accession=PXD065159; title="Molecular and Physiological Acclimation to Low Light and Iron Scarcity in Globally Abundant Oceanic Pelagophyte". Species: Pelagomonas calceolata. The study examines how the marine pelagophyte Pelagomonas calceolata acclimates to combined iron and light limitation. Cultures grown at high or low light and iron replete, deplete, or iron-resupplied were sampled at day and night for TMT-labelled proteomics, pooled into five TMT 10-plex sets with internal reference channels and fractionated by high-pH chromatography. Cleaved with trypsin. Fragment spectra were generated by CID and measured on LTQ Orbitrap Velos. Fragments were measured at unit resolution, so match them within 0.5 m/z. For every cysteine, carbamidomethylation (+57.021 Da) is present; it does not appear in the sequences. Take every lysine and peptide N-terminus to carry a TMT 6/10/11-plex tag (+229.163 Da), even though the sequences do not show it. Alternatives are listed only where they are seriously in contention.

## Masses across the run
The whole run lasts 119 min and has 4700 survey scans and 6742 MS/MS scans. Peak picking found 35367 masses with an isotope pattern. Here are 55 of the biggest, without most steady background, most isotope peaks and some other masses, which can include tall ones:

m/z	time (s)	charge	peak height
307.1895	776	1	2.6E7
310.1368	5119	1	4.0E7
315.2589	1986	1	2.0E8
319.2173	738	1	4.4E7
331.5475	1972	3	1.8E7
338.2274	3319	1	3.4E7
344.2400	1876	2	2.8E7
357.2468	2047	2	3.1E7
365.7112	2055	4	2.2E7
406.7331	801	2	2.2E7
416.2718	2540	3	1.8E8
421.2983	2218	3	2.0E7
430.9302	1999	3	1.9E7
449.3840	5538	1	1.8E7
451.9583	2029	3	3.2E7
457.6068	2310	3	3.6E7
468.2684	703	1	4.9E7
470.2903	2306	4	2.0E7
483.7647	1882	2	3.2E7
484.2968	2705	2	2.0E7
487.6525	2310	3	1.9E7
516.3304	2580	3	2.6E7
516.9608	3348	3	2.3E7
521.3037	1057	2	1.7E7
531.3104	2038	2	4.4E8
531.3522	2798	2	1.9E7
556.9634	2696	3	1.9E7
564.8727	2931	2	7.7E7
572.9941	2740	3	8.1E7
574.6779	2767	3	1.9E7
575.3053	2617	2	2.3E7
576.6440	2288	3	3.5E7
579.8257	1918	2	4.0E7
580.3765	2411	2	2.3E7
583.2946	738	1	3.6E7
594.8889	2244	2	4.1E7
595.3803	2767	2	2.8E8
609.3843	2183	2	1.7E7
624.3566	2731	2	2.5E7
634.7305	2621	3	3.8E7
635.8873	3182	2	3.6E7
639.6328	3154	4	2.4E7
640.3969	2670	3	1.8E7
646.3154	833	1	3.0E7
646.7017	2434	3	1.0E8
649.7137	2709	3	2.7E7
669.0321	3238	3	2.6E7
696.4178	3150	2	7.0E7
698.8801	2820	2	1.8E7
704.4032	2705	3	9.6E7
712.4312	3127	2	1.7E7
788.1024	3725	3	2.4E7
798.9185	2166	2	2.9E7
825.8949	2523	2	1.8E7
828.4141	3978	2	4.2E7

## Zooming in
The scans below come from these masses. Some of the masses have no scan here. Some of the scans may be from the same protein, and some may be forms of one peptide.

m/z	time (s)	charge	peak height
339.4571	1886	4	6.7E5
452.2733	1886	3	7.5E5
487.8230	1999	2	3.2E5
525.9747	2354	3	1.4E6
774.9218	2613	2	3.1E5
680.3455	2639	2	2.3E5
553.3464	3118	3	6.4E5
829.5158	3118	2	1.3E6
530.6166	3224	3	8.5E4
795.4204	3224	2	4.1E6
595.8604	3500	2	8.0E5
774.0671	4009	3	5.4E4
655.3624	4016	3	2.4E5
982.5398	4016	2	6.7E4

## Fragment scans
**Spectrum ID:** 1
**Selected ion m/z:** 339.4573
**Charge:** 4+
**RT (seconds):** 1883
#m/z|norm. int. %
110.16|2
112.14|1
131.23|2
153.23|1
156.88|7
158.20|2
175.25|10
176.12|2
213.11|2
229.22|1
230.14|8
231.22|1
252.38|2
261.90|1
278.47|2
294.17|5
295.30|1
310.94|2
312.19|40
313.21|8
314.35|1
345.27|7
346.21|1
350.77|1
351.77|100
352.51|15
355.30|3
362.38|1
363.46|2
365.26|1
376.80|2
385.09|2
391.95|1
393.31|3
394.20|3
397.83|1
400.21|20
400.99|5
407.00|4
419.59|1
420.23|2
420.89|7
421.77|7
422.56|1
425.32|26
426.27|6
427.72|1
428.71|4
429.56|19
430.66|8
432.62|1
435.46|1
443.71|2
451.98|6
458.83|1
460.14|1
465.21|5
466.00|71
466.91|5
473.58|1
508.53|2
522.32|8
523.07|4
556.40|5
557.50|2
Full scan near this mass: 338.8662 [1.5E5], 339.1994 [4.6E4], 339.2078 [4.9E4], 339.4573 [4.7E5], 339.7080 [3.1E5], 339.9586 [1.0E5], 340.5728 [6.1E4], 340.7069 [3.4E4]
Candidates, best first:
* DKPMLHR [98%]
Assignments: 175.25 -> y1, 312.19 -> y2, 425.32 -> y3, 556.40 -> y4, 345.27 -> b1, 351.77 -> b2++, 400.21 -> b3++, 466.00 -> b4++, 522.32 -> b5++, 158.20 -> y1-NH3, 110.16 -> imm. H, 426.27 -> y3 isotope, 557.50 -> y4 isotope

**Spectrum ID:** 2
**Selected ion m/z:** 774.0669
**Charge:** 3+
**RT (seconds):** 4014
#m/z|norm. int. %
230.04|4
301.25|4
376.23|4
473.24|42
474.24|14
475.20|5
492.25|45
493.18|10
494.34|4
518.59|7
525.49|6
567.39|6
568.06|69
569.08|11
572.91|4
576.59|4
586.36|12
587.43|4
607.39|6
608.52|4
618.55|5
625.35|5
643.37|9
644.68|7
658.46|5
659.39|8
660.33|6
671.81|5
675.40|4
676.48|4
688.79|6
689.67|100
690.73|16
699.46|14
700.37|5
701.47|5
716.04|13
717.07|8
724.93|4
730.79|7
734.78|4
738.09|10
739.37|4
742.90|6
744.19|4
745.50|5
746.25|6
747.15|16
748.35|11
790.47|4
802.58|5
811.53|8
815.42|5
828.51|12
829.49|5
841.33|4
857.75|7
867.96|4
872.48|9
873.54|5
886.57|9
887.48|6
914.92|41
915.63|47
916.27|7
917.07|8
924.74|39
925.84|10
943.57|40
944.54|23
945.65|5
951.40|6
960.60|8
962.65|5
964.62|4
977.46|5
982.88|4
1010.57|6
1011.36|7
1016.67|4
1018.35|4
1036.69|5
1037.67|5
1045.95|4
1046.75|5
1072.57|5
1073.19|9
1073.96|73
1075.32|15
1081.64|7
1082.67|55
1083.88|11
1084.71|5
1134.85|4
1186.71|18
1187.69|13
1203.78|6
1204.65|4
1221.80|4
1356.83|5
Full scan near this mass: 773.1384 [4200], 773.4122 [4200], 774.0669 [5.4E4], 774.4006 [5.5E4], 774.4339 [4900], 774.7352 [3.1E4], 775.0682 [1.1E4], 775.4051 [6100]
Candidates, best first:
* AGDLLEDAGDVAKDAMDR [99%]
Assignments: 492.25 -> y4, 607.39 -> y5, 964.62 -> y6, 568.06 -> y8++, 625.35 -> y9++, 689.67 -> y11++, 747.15 -> y12++, 867.96 -> y14++, 924.74 -> y15++, 1010.57 -> y17++, 301.25 -> b1, 473.24 -> b3, 586.36 -> b4, 699.46 -> b5, 828.51 -> b6, 943.57 -> b7, 1186.71 -> b10, 643.37 -> b11++, 1356.83 -> b12, 914.92 -> b14++, 1073.96 -> b17++, 738.09 -> y12-H2O++, 493.18 -> y4 isotope, 587.43 -> b4 isotope, 700.37 -> b5 isotope, 829.49 -> b6 isotope, 944.54 -> b7 isotope, 1187.69 -> b10 isotope

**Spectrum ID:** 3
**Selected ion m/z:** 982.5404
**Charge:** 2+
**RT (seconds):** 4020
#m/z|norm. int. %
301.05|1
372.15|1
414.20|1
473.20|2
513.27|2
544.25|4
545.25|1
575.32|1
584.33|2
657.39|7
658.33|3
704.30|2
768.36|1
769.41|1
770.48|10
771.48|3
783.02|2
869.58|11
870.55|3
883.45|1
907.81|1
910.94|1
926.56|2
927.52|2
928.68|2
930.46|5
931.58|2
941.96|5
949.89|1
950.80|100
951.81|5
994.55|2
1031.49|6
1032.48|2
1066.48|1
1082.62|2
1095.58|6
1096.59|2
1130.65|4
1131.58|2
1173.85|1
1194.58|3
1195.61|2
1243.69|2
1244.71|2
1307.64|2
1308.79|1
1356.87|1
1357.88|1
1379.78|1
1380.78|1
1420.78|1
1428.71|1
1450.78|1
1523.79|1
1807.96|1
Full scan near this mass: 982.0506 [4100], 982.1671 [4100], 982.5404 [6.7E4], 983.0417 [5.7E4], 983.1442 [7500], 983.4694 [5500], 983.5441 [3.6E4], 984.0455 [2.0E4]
Candidates, best first:
* AATALLVTPEEFVAM(+15.99)R [99%]
Assignments: 768.36 -> y6, 994.55 -> y8, 1095.58 -> y9, 1194.58 -> y10, 473.20 -> b3, 544.25 -> b4, 657.39 -> b5, 770.48 -> b6, 869.58 -> b7, 545.25 -> b4 isotope, 658.33 -> b5 isotope, 771.48 -> b6 isotope, 870.55 -> b7 isotope, 1096.59 -> y9 isotope, 1195.61 -> y10 isotope

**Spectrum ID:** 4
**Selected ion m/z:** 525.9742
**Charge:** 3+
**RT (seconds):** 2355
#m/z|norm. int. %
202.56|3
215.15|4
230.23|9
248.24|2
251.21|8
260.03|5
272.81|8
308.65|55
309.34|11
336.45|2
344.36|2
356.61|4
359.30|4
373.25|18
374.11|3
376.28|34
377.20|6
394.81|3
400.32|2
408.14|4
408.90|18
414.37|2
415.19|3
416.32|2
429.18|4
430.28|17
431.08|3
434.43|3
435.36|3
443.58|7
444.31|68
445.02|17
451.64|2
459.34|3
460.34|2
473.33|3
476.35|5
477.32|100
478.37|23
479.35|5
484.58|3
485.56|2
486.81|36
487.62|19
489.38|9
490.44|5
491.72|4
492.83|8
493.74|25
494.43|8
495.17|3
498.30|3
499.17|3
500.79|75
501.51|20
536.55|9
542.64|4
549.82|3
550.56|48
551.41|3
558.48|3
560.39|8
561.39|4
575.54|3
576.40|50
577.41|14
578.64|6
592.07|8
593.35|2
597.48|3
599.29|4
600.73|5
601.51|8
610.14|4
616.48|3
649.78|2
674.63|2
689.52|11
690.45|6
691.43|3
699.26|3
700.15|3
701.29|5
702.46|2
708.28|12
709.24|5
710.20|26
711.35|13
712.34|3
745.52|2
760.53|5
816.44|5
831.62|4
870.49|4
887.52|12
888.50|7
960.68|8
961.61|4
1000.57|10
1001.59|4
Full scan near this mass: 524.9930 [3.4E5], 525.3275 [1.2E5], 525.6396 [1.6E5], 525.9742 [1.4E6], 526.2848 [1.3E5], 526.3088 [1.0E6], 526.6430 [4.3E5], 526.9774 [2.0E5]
Candidates, best first:
* RDDEAALVTK [99%]
Assignments: 376.28 -> y1, 477.32 -> y2, 576.40 -> y3, 689.52 -> y4, 760.53 -> y5, 831.62 -> y6, 960.68 -> y7, 251.21 -> b2++, 308.65 -> b3++, 373.25 -> b4++, 816.44 -> b5, 408.90 -> b5++, 887.52 -> b6, 444.31 -> b6++, 1000.57 -> b7, 500.79 -> b7++, 550.56 -> b8++, 459.34 -> y2-H2O, 592.07 -> b9-H2O++, 473.33 -> a2, 377.20 -> y1 isotope, 478.37 -> y2 isotope, 577.41 -> y3 isotope, 690.45 -> y4 isotope, 888.50 -> b6 isotope, 961.61 -> y7 isotope, 1001.59 -> b7 isotope

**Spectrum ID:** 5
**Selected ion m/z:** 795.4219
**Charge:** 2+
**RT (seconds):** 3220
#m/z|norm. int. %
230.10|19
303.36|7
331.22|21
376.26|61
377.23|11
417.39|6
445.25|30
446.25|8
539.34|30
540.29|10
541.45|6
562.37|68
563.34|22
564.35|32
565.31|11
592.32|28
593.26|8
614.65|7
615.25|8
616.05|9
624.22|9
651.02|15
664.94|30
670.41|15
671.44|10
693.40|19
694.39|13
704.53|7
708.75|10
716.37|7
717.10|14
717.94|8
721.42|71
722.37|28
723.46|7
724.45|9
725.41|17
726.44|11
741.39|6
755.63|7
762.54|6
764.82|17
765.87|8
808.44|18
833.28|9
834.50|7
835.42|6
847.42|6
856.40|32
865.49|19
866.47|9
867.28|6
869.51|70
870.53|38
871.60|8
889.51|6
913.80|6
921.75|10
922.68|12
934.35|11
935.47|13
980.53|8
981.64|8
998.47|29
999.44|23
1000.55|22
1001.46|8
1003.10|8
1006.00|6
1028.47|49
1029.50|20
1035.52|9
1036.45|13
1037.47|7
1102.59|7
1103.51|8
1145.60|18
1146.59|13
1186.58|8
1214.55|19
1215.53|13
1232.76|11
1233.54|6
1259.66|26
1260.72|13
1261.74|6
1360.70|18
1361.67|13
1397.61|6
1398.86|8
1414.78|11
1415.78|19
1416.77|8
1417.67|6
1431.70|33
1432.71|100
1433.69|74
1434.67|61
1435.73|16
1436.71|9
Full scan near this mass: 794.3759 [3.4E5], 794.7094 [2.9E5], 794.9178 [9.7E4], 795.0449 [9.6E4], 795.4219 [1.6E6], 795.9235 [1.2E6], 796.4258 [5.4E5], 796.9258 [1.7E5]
Candidates, best first:
* TNFESGYWK [99%]
Assignments: 376.26 -> y1, 562.37 -> y2, 725.41 -> y3, 869.51 -> y5, 998.47 -> y6, 1145.60 -> y7, 1259.66 -> y8, 331.22 -> b1, 445.25 -> b2, 592.32 -> b3, 721.42 -> b4, 808.44 -> b5, 865.49 -> b6, 1028.47 -> b7, 1214.55 -> b8, 980.53 -> y6-H2O, 847.42 -> b6-H2O, 303.36 -> a1, 417.39 -> a2, 564.35 -> a3, 693.40 -> a4, 1186.58 -> a8, 377.23 -> y1 isotope, 446.25 -> b2 isotope, 563.34 -> y2 isotope, 593.26 -> b3 isotope, 722.37 -> b4 isotope, 866.47 -> b6 isotope, 870.53 -> y5 isotope, 999.44 -> y6 isotope, 1029.50 -> b7 isotope, 1146.59 -> y7 isotope, 1215.53 -> b8 isotope, 1260.72 -> y8 isotope

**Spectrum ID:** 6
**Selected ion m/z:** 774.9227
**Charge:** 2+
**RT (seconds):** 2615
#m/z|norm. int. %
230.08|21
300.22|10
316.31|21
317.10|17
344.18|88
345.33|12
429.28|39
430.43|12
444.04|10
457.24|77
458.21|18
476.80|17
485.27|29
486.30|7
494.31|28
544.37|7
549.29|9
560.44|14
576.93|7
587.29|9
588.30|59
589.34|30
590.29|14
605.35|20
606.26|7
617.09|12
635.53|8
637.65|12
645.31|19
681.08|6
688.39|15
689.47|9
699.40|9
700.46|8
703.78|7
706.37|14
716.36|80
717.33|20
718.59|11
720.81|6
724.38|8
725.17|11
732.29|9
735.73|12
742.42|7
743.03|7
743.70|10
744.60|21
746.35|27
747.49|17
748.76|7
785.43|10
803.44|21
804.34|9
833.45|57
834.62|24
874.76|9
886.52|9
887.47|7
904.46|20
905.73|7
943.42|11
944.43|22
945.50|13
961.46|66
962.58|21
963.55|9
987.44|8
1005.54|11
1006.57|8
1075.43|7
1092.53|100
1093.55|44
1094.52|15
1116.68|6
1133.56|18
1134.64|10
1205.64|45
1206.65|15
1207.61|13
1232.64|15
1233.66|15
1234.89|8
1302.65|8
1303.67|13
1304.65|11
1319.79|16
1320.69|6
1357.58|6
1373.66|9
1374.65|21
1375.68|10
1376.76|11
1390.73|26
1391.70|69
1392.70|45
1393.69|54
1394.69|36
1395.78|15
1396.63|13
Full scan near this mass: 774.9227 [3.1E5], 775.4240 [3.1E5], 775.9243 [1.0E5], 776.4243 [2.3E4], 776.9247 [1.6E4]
Candidates, best first:
* NLMQSTTQVAAR [99%]
Assignments: 544.37 -> y5, 645.31 -> y6, 746.35 -> y7, 833.45 -> y8, 961.46 -> y9, 1092.53 -> y10, 1205.64 -> y11, 344.18 -> b1, 457.24 -> b2, 588.30 -> b3, 716.36 -> b4, 803.44 -> b5, 904.46 -> b6, 1005.54 -> b7, 1133.56 -> b8, 1232.64 -> b9, 1303.67 -> b10, 1374.65 -> b11, 943.42 -> y9-H2O, 944.43 -> y9-NH3, 1075.43 -> y10-NH3, 699.40 -> b4-NH3, 785.43 -> b5-H2O, 886.52 -> b6-H2O, 987.44 -> b7-H2O, 1357.58 -> b11-NH3, 429.28 -> a2, 688.39 -> a4, 458.21 -> b2 isotope, 589.34 -> b3 isotope, 717.33 -> b4 isotope, 804.34 -> b5 isotope, 834.62 -> y8 isotope, 945.50 -> y9-NH3 isotope, 962.58 -> y9 isotope, 1006.57 -> b7 isotope, 1093.55 -> y10 isotope, 1134.64 -> b8 isotope, 1206.65 -> y11 isotope, 1304.65 -> b10 isotope, 1375.68 -> b11 isotope

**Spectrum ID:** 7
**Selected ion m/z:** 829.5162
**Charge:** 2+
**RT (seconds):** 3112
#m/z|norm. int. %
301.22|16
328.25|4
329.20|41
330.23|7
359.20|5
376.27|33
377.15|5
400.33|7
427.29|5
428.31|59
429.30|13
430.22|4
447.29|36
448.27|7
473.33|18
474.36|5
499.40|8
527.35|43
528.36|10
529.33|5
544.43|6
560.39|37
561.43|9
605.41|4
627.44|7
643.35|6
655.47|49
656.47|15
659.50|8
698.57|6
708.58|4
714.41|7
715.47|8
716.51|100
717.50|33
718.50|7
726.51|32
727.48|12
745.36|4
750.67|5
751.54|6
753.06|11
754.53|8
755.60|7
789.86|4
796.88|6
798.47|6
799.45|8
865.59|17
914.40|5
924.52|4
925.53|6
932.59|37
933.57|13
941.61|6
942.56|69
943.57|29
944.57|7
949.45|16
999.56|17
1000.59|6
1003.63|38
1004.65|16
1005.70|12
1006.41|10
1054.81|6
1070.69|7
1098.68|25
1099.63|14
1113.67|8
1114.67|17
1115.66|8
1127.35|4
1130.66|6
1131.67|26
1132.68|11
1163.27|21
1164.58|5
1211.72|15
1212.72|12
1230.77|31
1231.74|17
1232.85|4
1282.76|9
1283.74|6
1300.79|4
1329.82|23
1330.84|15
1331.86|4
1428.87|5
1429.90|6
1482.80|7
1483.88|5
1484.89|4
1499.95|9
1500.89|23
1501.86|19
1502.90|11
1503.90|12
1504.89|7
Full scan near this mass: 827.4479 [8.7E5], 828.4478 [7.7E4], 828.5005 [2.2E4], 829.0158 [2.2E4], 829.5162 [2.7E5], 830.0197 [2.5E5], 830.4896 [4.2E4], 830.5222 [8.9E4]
Candidates, best first:
* VVVQATDGVIAK [99%]
Assignments: 376.27 -> y1, 447.29 -> y2, 560.39 -> y3, 659.50 -> y4, 716.51 -> y5, 932.59 -> y7, 1003.63 -> y8, 1131.67 -> y9, 1230.77 -> y10, 1329.82 -> y11, 329.20 -> b1, 428.31 -> b2, 527.35 -> b3, 655.47 -> b4, 726.51 -> b5, 942.56 -> b7, 999.56 -> b8, 1098.68 -> b9, 1211.72 -> b10, 1282.76 -> b11, 359.20 -> y1-NH3, 1113.67 -> y9-H2O, 1114.67 -> y9-NH3, 708.58 -> b5-H2O, 924.52 -> b7-H2O, 925.53 -> b7-NH3, 301.22 -> a1, 400.33 -> a2, 499.40 -> a3, 627.44 -> a4, 1070.69 -> a9, 377.15 -> y1 isotope, 448.27 -> y2 isotope, 528.36 -> b3 isotope, 561.43 -> y3 isotope, 656.47 -> b4 isotope, 717.50 -> y5 isotope, 727.48 -> b5 isotope, 933.57 -> y7 isotope, 943.57 -> b7 isotope, 1000.59 -> b8 isotope, 1004.65 -> y8 isotope, 1099.63 -> b9 isotope, 1115.66 -> y9-NH3 isotope, 1132.68 -> y9 isotope, 1231.74 -> y10 isotope, 1283.74 -> b11 isotope, 1330.84 -> y11 isotope

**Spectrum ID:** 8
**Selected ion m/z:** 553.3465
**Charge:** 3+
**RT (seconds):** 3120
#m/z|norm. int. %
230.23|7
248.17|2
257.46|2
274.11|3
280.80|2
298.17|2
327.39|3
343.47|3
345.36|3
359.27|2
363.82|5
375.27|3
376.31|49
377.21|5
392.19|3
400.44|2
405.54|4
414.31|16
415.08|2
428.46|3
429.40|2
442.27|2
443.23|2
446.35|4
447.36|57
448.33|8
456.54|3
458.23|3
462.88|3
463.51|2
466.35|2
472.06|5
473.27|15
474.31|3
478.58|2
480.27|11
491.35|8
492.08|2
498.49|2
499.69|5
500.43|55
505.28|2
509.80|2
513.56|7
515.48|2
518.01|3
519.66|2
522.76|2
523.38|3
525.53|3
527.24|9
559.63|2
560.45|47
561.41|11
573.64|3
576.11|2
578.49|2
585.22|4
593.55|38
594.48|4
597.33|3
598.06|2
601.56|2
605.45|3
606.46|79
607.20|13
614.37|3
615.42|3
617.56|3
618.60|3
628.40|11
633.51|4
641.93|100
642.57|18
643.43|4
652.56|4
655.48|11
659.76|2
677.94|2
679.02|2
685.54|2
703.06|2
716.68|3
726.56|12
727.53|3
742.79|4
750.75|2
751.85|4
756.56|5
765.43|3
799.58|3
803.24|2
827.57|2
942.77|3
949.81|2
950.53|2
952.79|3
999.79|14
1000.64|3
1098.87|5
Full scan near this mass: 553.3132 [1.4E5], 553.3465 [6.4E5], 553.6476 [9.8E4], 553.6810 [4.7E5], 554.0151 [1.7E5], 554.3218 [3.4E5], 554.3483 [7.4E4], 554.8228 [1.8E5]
Same neutral mass as scan 7, in a different charge state and at about the same time. Shared peaks include scan 7's b4, b5, b8, y1, y2 and y3.
Candidates, best first:
* VVVQATDGVIAK [99%]
Assignments: 376.31 -> y1, 447.36 -> y2, 560.45 -> y3, 655.48 -> b4, 726.56 -> b5, 827.57 -> b6, 414.31 -> b6++, 999.79 -> b8, 500.43 -> b8++, 606.46 -> b10++, 641.93 -> b11++, 491.35 -> b8-H2O++, 377.21 -> y1 isotope, 448.33 -> y2 isotope, 561.41 -> y3 isotope, 727.53 -> b5 isotope, 1000.64 -> b8 isotope

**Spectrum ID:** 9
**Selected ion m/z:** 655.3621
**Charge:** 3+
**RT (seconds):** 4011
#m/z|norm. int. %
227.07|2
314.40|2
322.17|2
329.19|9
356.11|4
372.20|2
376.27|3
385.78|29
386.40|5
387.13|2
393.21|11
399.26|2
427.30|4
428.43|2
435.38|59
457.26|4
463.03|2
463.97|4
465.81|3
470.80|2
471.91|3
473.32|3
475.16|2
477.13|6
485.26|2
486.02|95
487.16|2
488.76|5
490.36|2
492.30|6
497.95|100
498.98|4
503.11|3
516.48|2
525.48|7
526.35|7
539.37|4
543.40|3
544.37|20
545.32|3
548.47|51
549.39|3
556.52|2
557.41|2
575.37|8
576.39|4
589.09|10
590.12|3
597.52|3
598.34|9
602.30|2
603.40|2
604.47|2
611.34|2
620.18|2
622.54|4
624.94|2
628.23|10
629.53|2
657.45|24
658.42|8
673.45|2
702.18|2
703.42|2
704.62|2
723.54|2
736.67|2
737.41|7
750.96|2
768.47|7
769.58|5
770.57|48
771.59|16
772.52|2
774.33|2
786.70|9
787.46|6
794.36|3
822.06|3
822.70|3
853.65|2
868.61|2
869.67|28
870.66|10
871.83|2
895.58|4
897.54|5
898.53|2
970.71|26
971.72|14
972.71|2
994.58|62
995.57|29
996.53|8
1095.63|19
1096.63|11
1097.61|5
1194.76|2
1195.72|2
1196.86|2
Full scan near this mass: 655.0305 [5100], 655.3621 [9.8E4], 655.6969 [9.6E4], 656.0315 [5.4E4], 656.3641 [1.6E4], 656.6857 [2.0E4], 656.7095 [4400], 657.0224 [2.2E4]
Same neutral mass as scan 3, in a different charge state and at about the same time. Recurring here: that scan's b4, b5, b6, b7, y6, y8, y9 and y10.
Candidates, best first:
* AATALLVTPEEFVAM(+15.99)R [99%]
Assignments: 322.17 -> y2, 393.21 -> y3, 492.30 -> y4, 768.47 -> y6, 897.54 -> y7, 994.58 -> y8, 497.95 -> y8++, 1095.63 -> y9, 548.47 -> y9++, 1194.76 -> y10, 473.32 -> b3, 544.37 -> b4, 657.45 -> b5, 770.57 -> b6, 385.78 -> b6++, 869.67 -> b7, 435.38 -> b7++, 970.71 -> b8, 486.02 -> b8++, 786.70 -> b13++, 822.06 -> b14++, 895.58 -> b15++, 376.27 -> y3-NH3, 589.09 -> y10-H2O++, 526.35 -> b4-H2O, 545.32 -> b4 isotope, 658.42 -> b5 isotope, 771.59 -> b6 isotope, 870.66 -> b7 isotope, 898.53 -> y7 isotope, 971.72 -> b8 isotope, 995.57 -> y8 isotope, 1096.63 -> y9 isotope, 1195.72 -> y10 isotope

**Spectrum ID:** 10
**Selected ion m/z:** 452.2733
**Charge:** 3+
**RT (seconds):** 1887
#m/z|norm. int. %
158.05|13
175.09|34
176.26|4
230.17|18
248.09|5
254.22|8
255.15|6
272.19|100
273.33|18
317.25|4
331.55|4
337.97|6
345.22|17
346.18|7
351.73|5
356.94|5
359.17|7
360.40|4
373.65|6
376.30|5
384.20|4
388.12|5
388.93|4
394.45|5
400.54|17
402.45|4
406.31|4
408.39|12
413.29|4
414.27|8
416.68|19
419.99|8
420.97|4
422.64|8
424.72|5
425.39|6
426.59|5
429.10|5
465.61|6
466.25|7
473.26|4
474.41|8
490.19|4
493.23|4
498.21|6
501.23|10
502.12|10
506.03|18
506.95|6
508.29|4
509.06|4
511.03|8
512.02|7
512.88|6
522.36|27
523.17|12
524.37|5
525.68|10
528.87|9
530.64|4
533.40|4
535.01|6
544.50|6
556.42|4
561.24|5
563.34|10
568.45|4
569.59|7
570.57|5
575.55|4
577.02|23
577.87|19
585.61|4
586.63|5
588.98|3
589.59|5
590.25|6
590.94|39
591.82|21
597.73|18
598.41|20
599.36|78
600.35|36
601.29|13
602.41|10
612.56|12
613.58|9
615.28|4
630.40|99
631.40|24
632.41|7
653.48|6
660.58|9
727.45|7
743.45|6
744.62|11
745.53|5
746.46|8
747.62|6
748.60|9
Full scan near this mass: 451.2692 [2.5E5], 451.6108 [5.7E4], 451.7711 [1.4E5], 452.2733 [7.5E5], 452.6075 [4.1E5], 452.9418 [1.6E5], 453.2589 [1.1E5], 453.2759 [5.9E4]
The same neutral mass as scan 1, in a different charge state and at about the same time. Recurring here: scan 1's b1, b3++, b5++ and y1.
Candidates, best first:
* DKPMLHR [90%]
Assignments: 175.09 -> y1, 506.03 -> y6++, 345.22 -> b1, 400.54 -> b3++, 522.36 -> b5++, 590.94 -> b6++, 158.05 -> y1-NH3

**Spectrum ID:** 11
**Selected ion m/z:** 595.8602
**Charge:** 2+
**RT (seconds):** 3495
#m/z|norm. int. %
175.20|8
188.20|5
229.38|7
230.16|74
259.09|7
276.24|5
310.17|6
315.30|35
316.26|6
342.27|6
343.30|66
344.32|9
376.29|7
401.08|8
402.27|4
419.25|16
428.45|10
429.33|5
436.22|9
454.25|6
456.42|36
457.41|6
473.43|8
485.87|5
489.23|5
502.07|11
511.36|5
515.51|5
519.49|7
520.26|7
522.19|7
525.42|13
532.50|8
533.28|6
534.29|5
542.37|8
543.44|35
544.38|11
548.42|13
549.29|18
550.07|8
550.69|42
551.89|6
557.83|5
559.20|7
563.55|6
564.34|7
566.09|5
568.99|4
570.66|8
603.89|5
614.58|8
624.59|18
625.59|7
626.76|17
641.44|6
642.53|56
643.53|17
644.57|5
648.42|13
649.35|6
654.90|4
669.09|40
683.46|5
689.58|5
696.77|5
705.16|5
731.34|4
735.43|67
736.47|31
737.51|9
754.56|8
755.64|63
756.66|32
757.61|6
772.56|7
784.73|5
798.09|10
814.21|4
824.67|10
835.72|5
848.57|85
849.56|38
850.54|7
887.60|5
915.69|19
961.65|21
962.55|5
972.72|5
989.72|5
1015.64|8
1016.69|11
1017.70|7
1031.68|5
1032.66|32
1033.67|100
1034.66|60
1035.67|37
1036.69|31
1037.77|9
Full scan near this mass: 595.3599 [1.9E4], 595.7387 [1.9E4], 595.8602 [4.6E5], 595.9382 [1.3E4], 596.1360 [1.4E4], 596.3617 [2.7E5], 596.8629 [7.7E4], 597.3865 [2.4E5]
Candidates, best first:
* LISVLCTR [99%]
Assignments: 175.20 -> y1, 276.24 -> y2, 436.22 -> y3, 549.29 -> y4, 648.42 -> y5, 735.43 -> y6, 848.57 -> y7, 343.30 -> b1, 456.42 -> b2, 543.44 -> b3, 642.53 -> b4, 755.64 -> b5, 915.69 -> b6, 1016.69 -> b7, 419.25 -> y3-NH3, 525.42 -> b3-H2O, 624.59 -> b4-H2O, 315.30 -> a1, 428.45 -> a2, 515.51 -> a3, 887.60 -> a6, 457.41 -> b2 isotope, 544.38 -> b3 isotope, 625.59 -> b4-H2O isotope, 643.53 -> b4 isotope, 649.35 -> y5 isotope, 736.47 -> y6 isotope, 756.66 -> b5 isotope, 849.56 -> y7 isotope, 1017.70 -> b7 isotope

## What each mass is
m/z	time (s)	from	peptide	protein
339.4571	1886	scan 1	DKPMLHR	Annexin (A0A7S4E6L5)
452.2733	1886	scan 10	DKPMLHR	Annexin (A0A7S4E6L5)
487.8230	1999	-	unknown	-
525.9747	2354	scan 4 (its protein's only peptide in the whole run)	RDDEAALVTK	Clathrin light chain (A0A7S4A0Q5) (rests on one peptide)
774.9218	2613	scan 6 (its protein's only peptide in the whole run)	NLMQSTTQVAAR	EF-hand domain-containing protein (A0A7S4EBY1) (rests on one peptide)
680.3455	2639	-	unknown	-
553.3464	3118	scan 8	VVVQATDGVIAK	Large ribosomal subunit protein eL22 (A0A8J2SX09)
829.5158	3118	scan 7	VVVQATDGVIAK	Large ribosomal subunit protein eL22 (A0A8J2SX09)
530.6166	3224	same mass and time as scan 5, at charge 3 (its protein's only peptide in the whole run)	TNFESGYWK	Rieske domain-containing protein (A0A8J2T231) (rests on one peptide)
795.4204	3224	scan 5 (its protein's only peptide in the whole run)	TNFESGYWK	Rieske domain-containing protein (A0A8J2T231) (rests on one peptide)
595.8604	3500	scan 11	LISVLCTR	Annexin (A0A7S4E6L5)
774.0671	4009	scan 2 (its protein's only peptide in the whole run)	AGDLLEDAGDVAKDAMDR	Uncharacterized protein (A0A7S3ZV63) (rests on one peptide)
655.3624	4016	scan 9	AATALLVTPEEFVAM(+15.99)R	Annexin (A0A7S4E6L5)
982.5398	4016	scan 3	AATALLVTPEEFVAM(+15.99)R	Annexin (A0A7S4E6L5)

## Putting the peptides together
- Scans 1, 3, 9, 10 and 11: 3 peptides of Annexin (PCAL00307_LOCUS8273, A0A7S4E6L5). These scans cover residues 87-94, 294-309 and 462-468 of its 837 residues.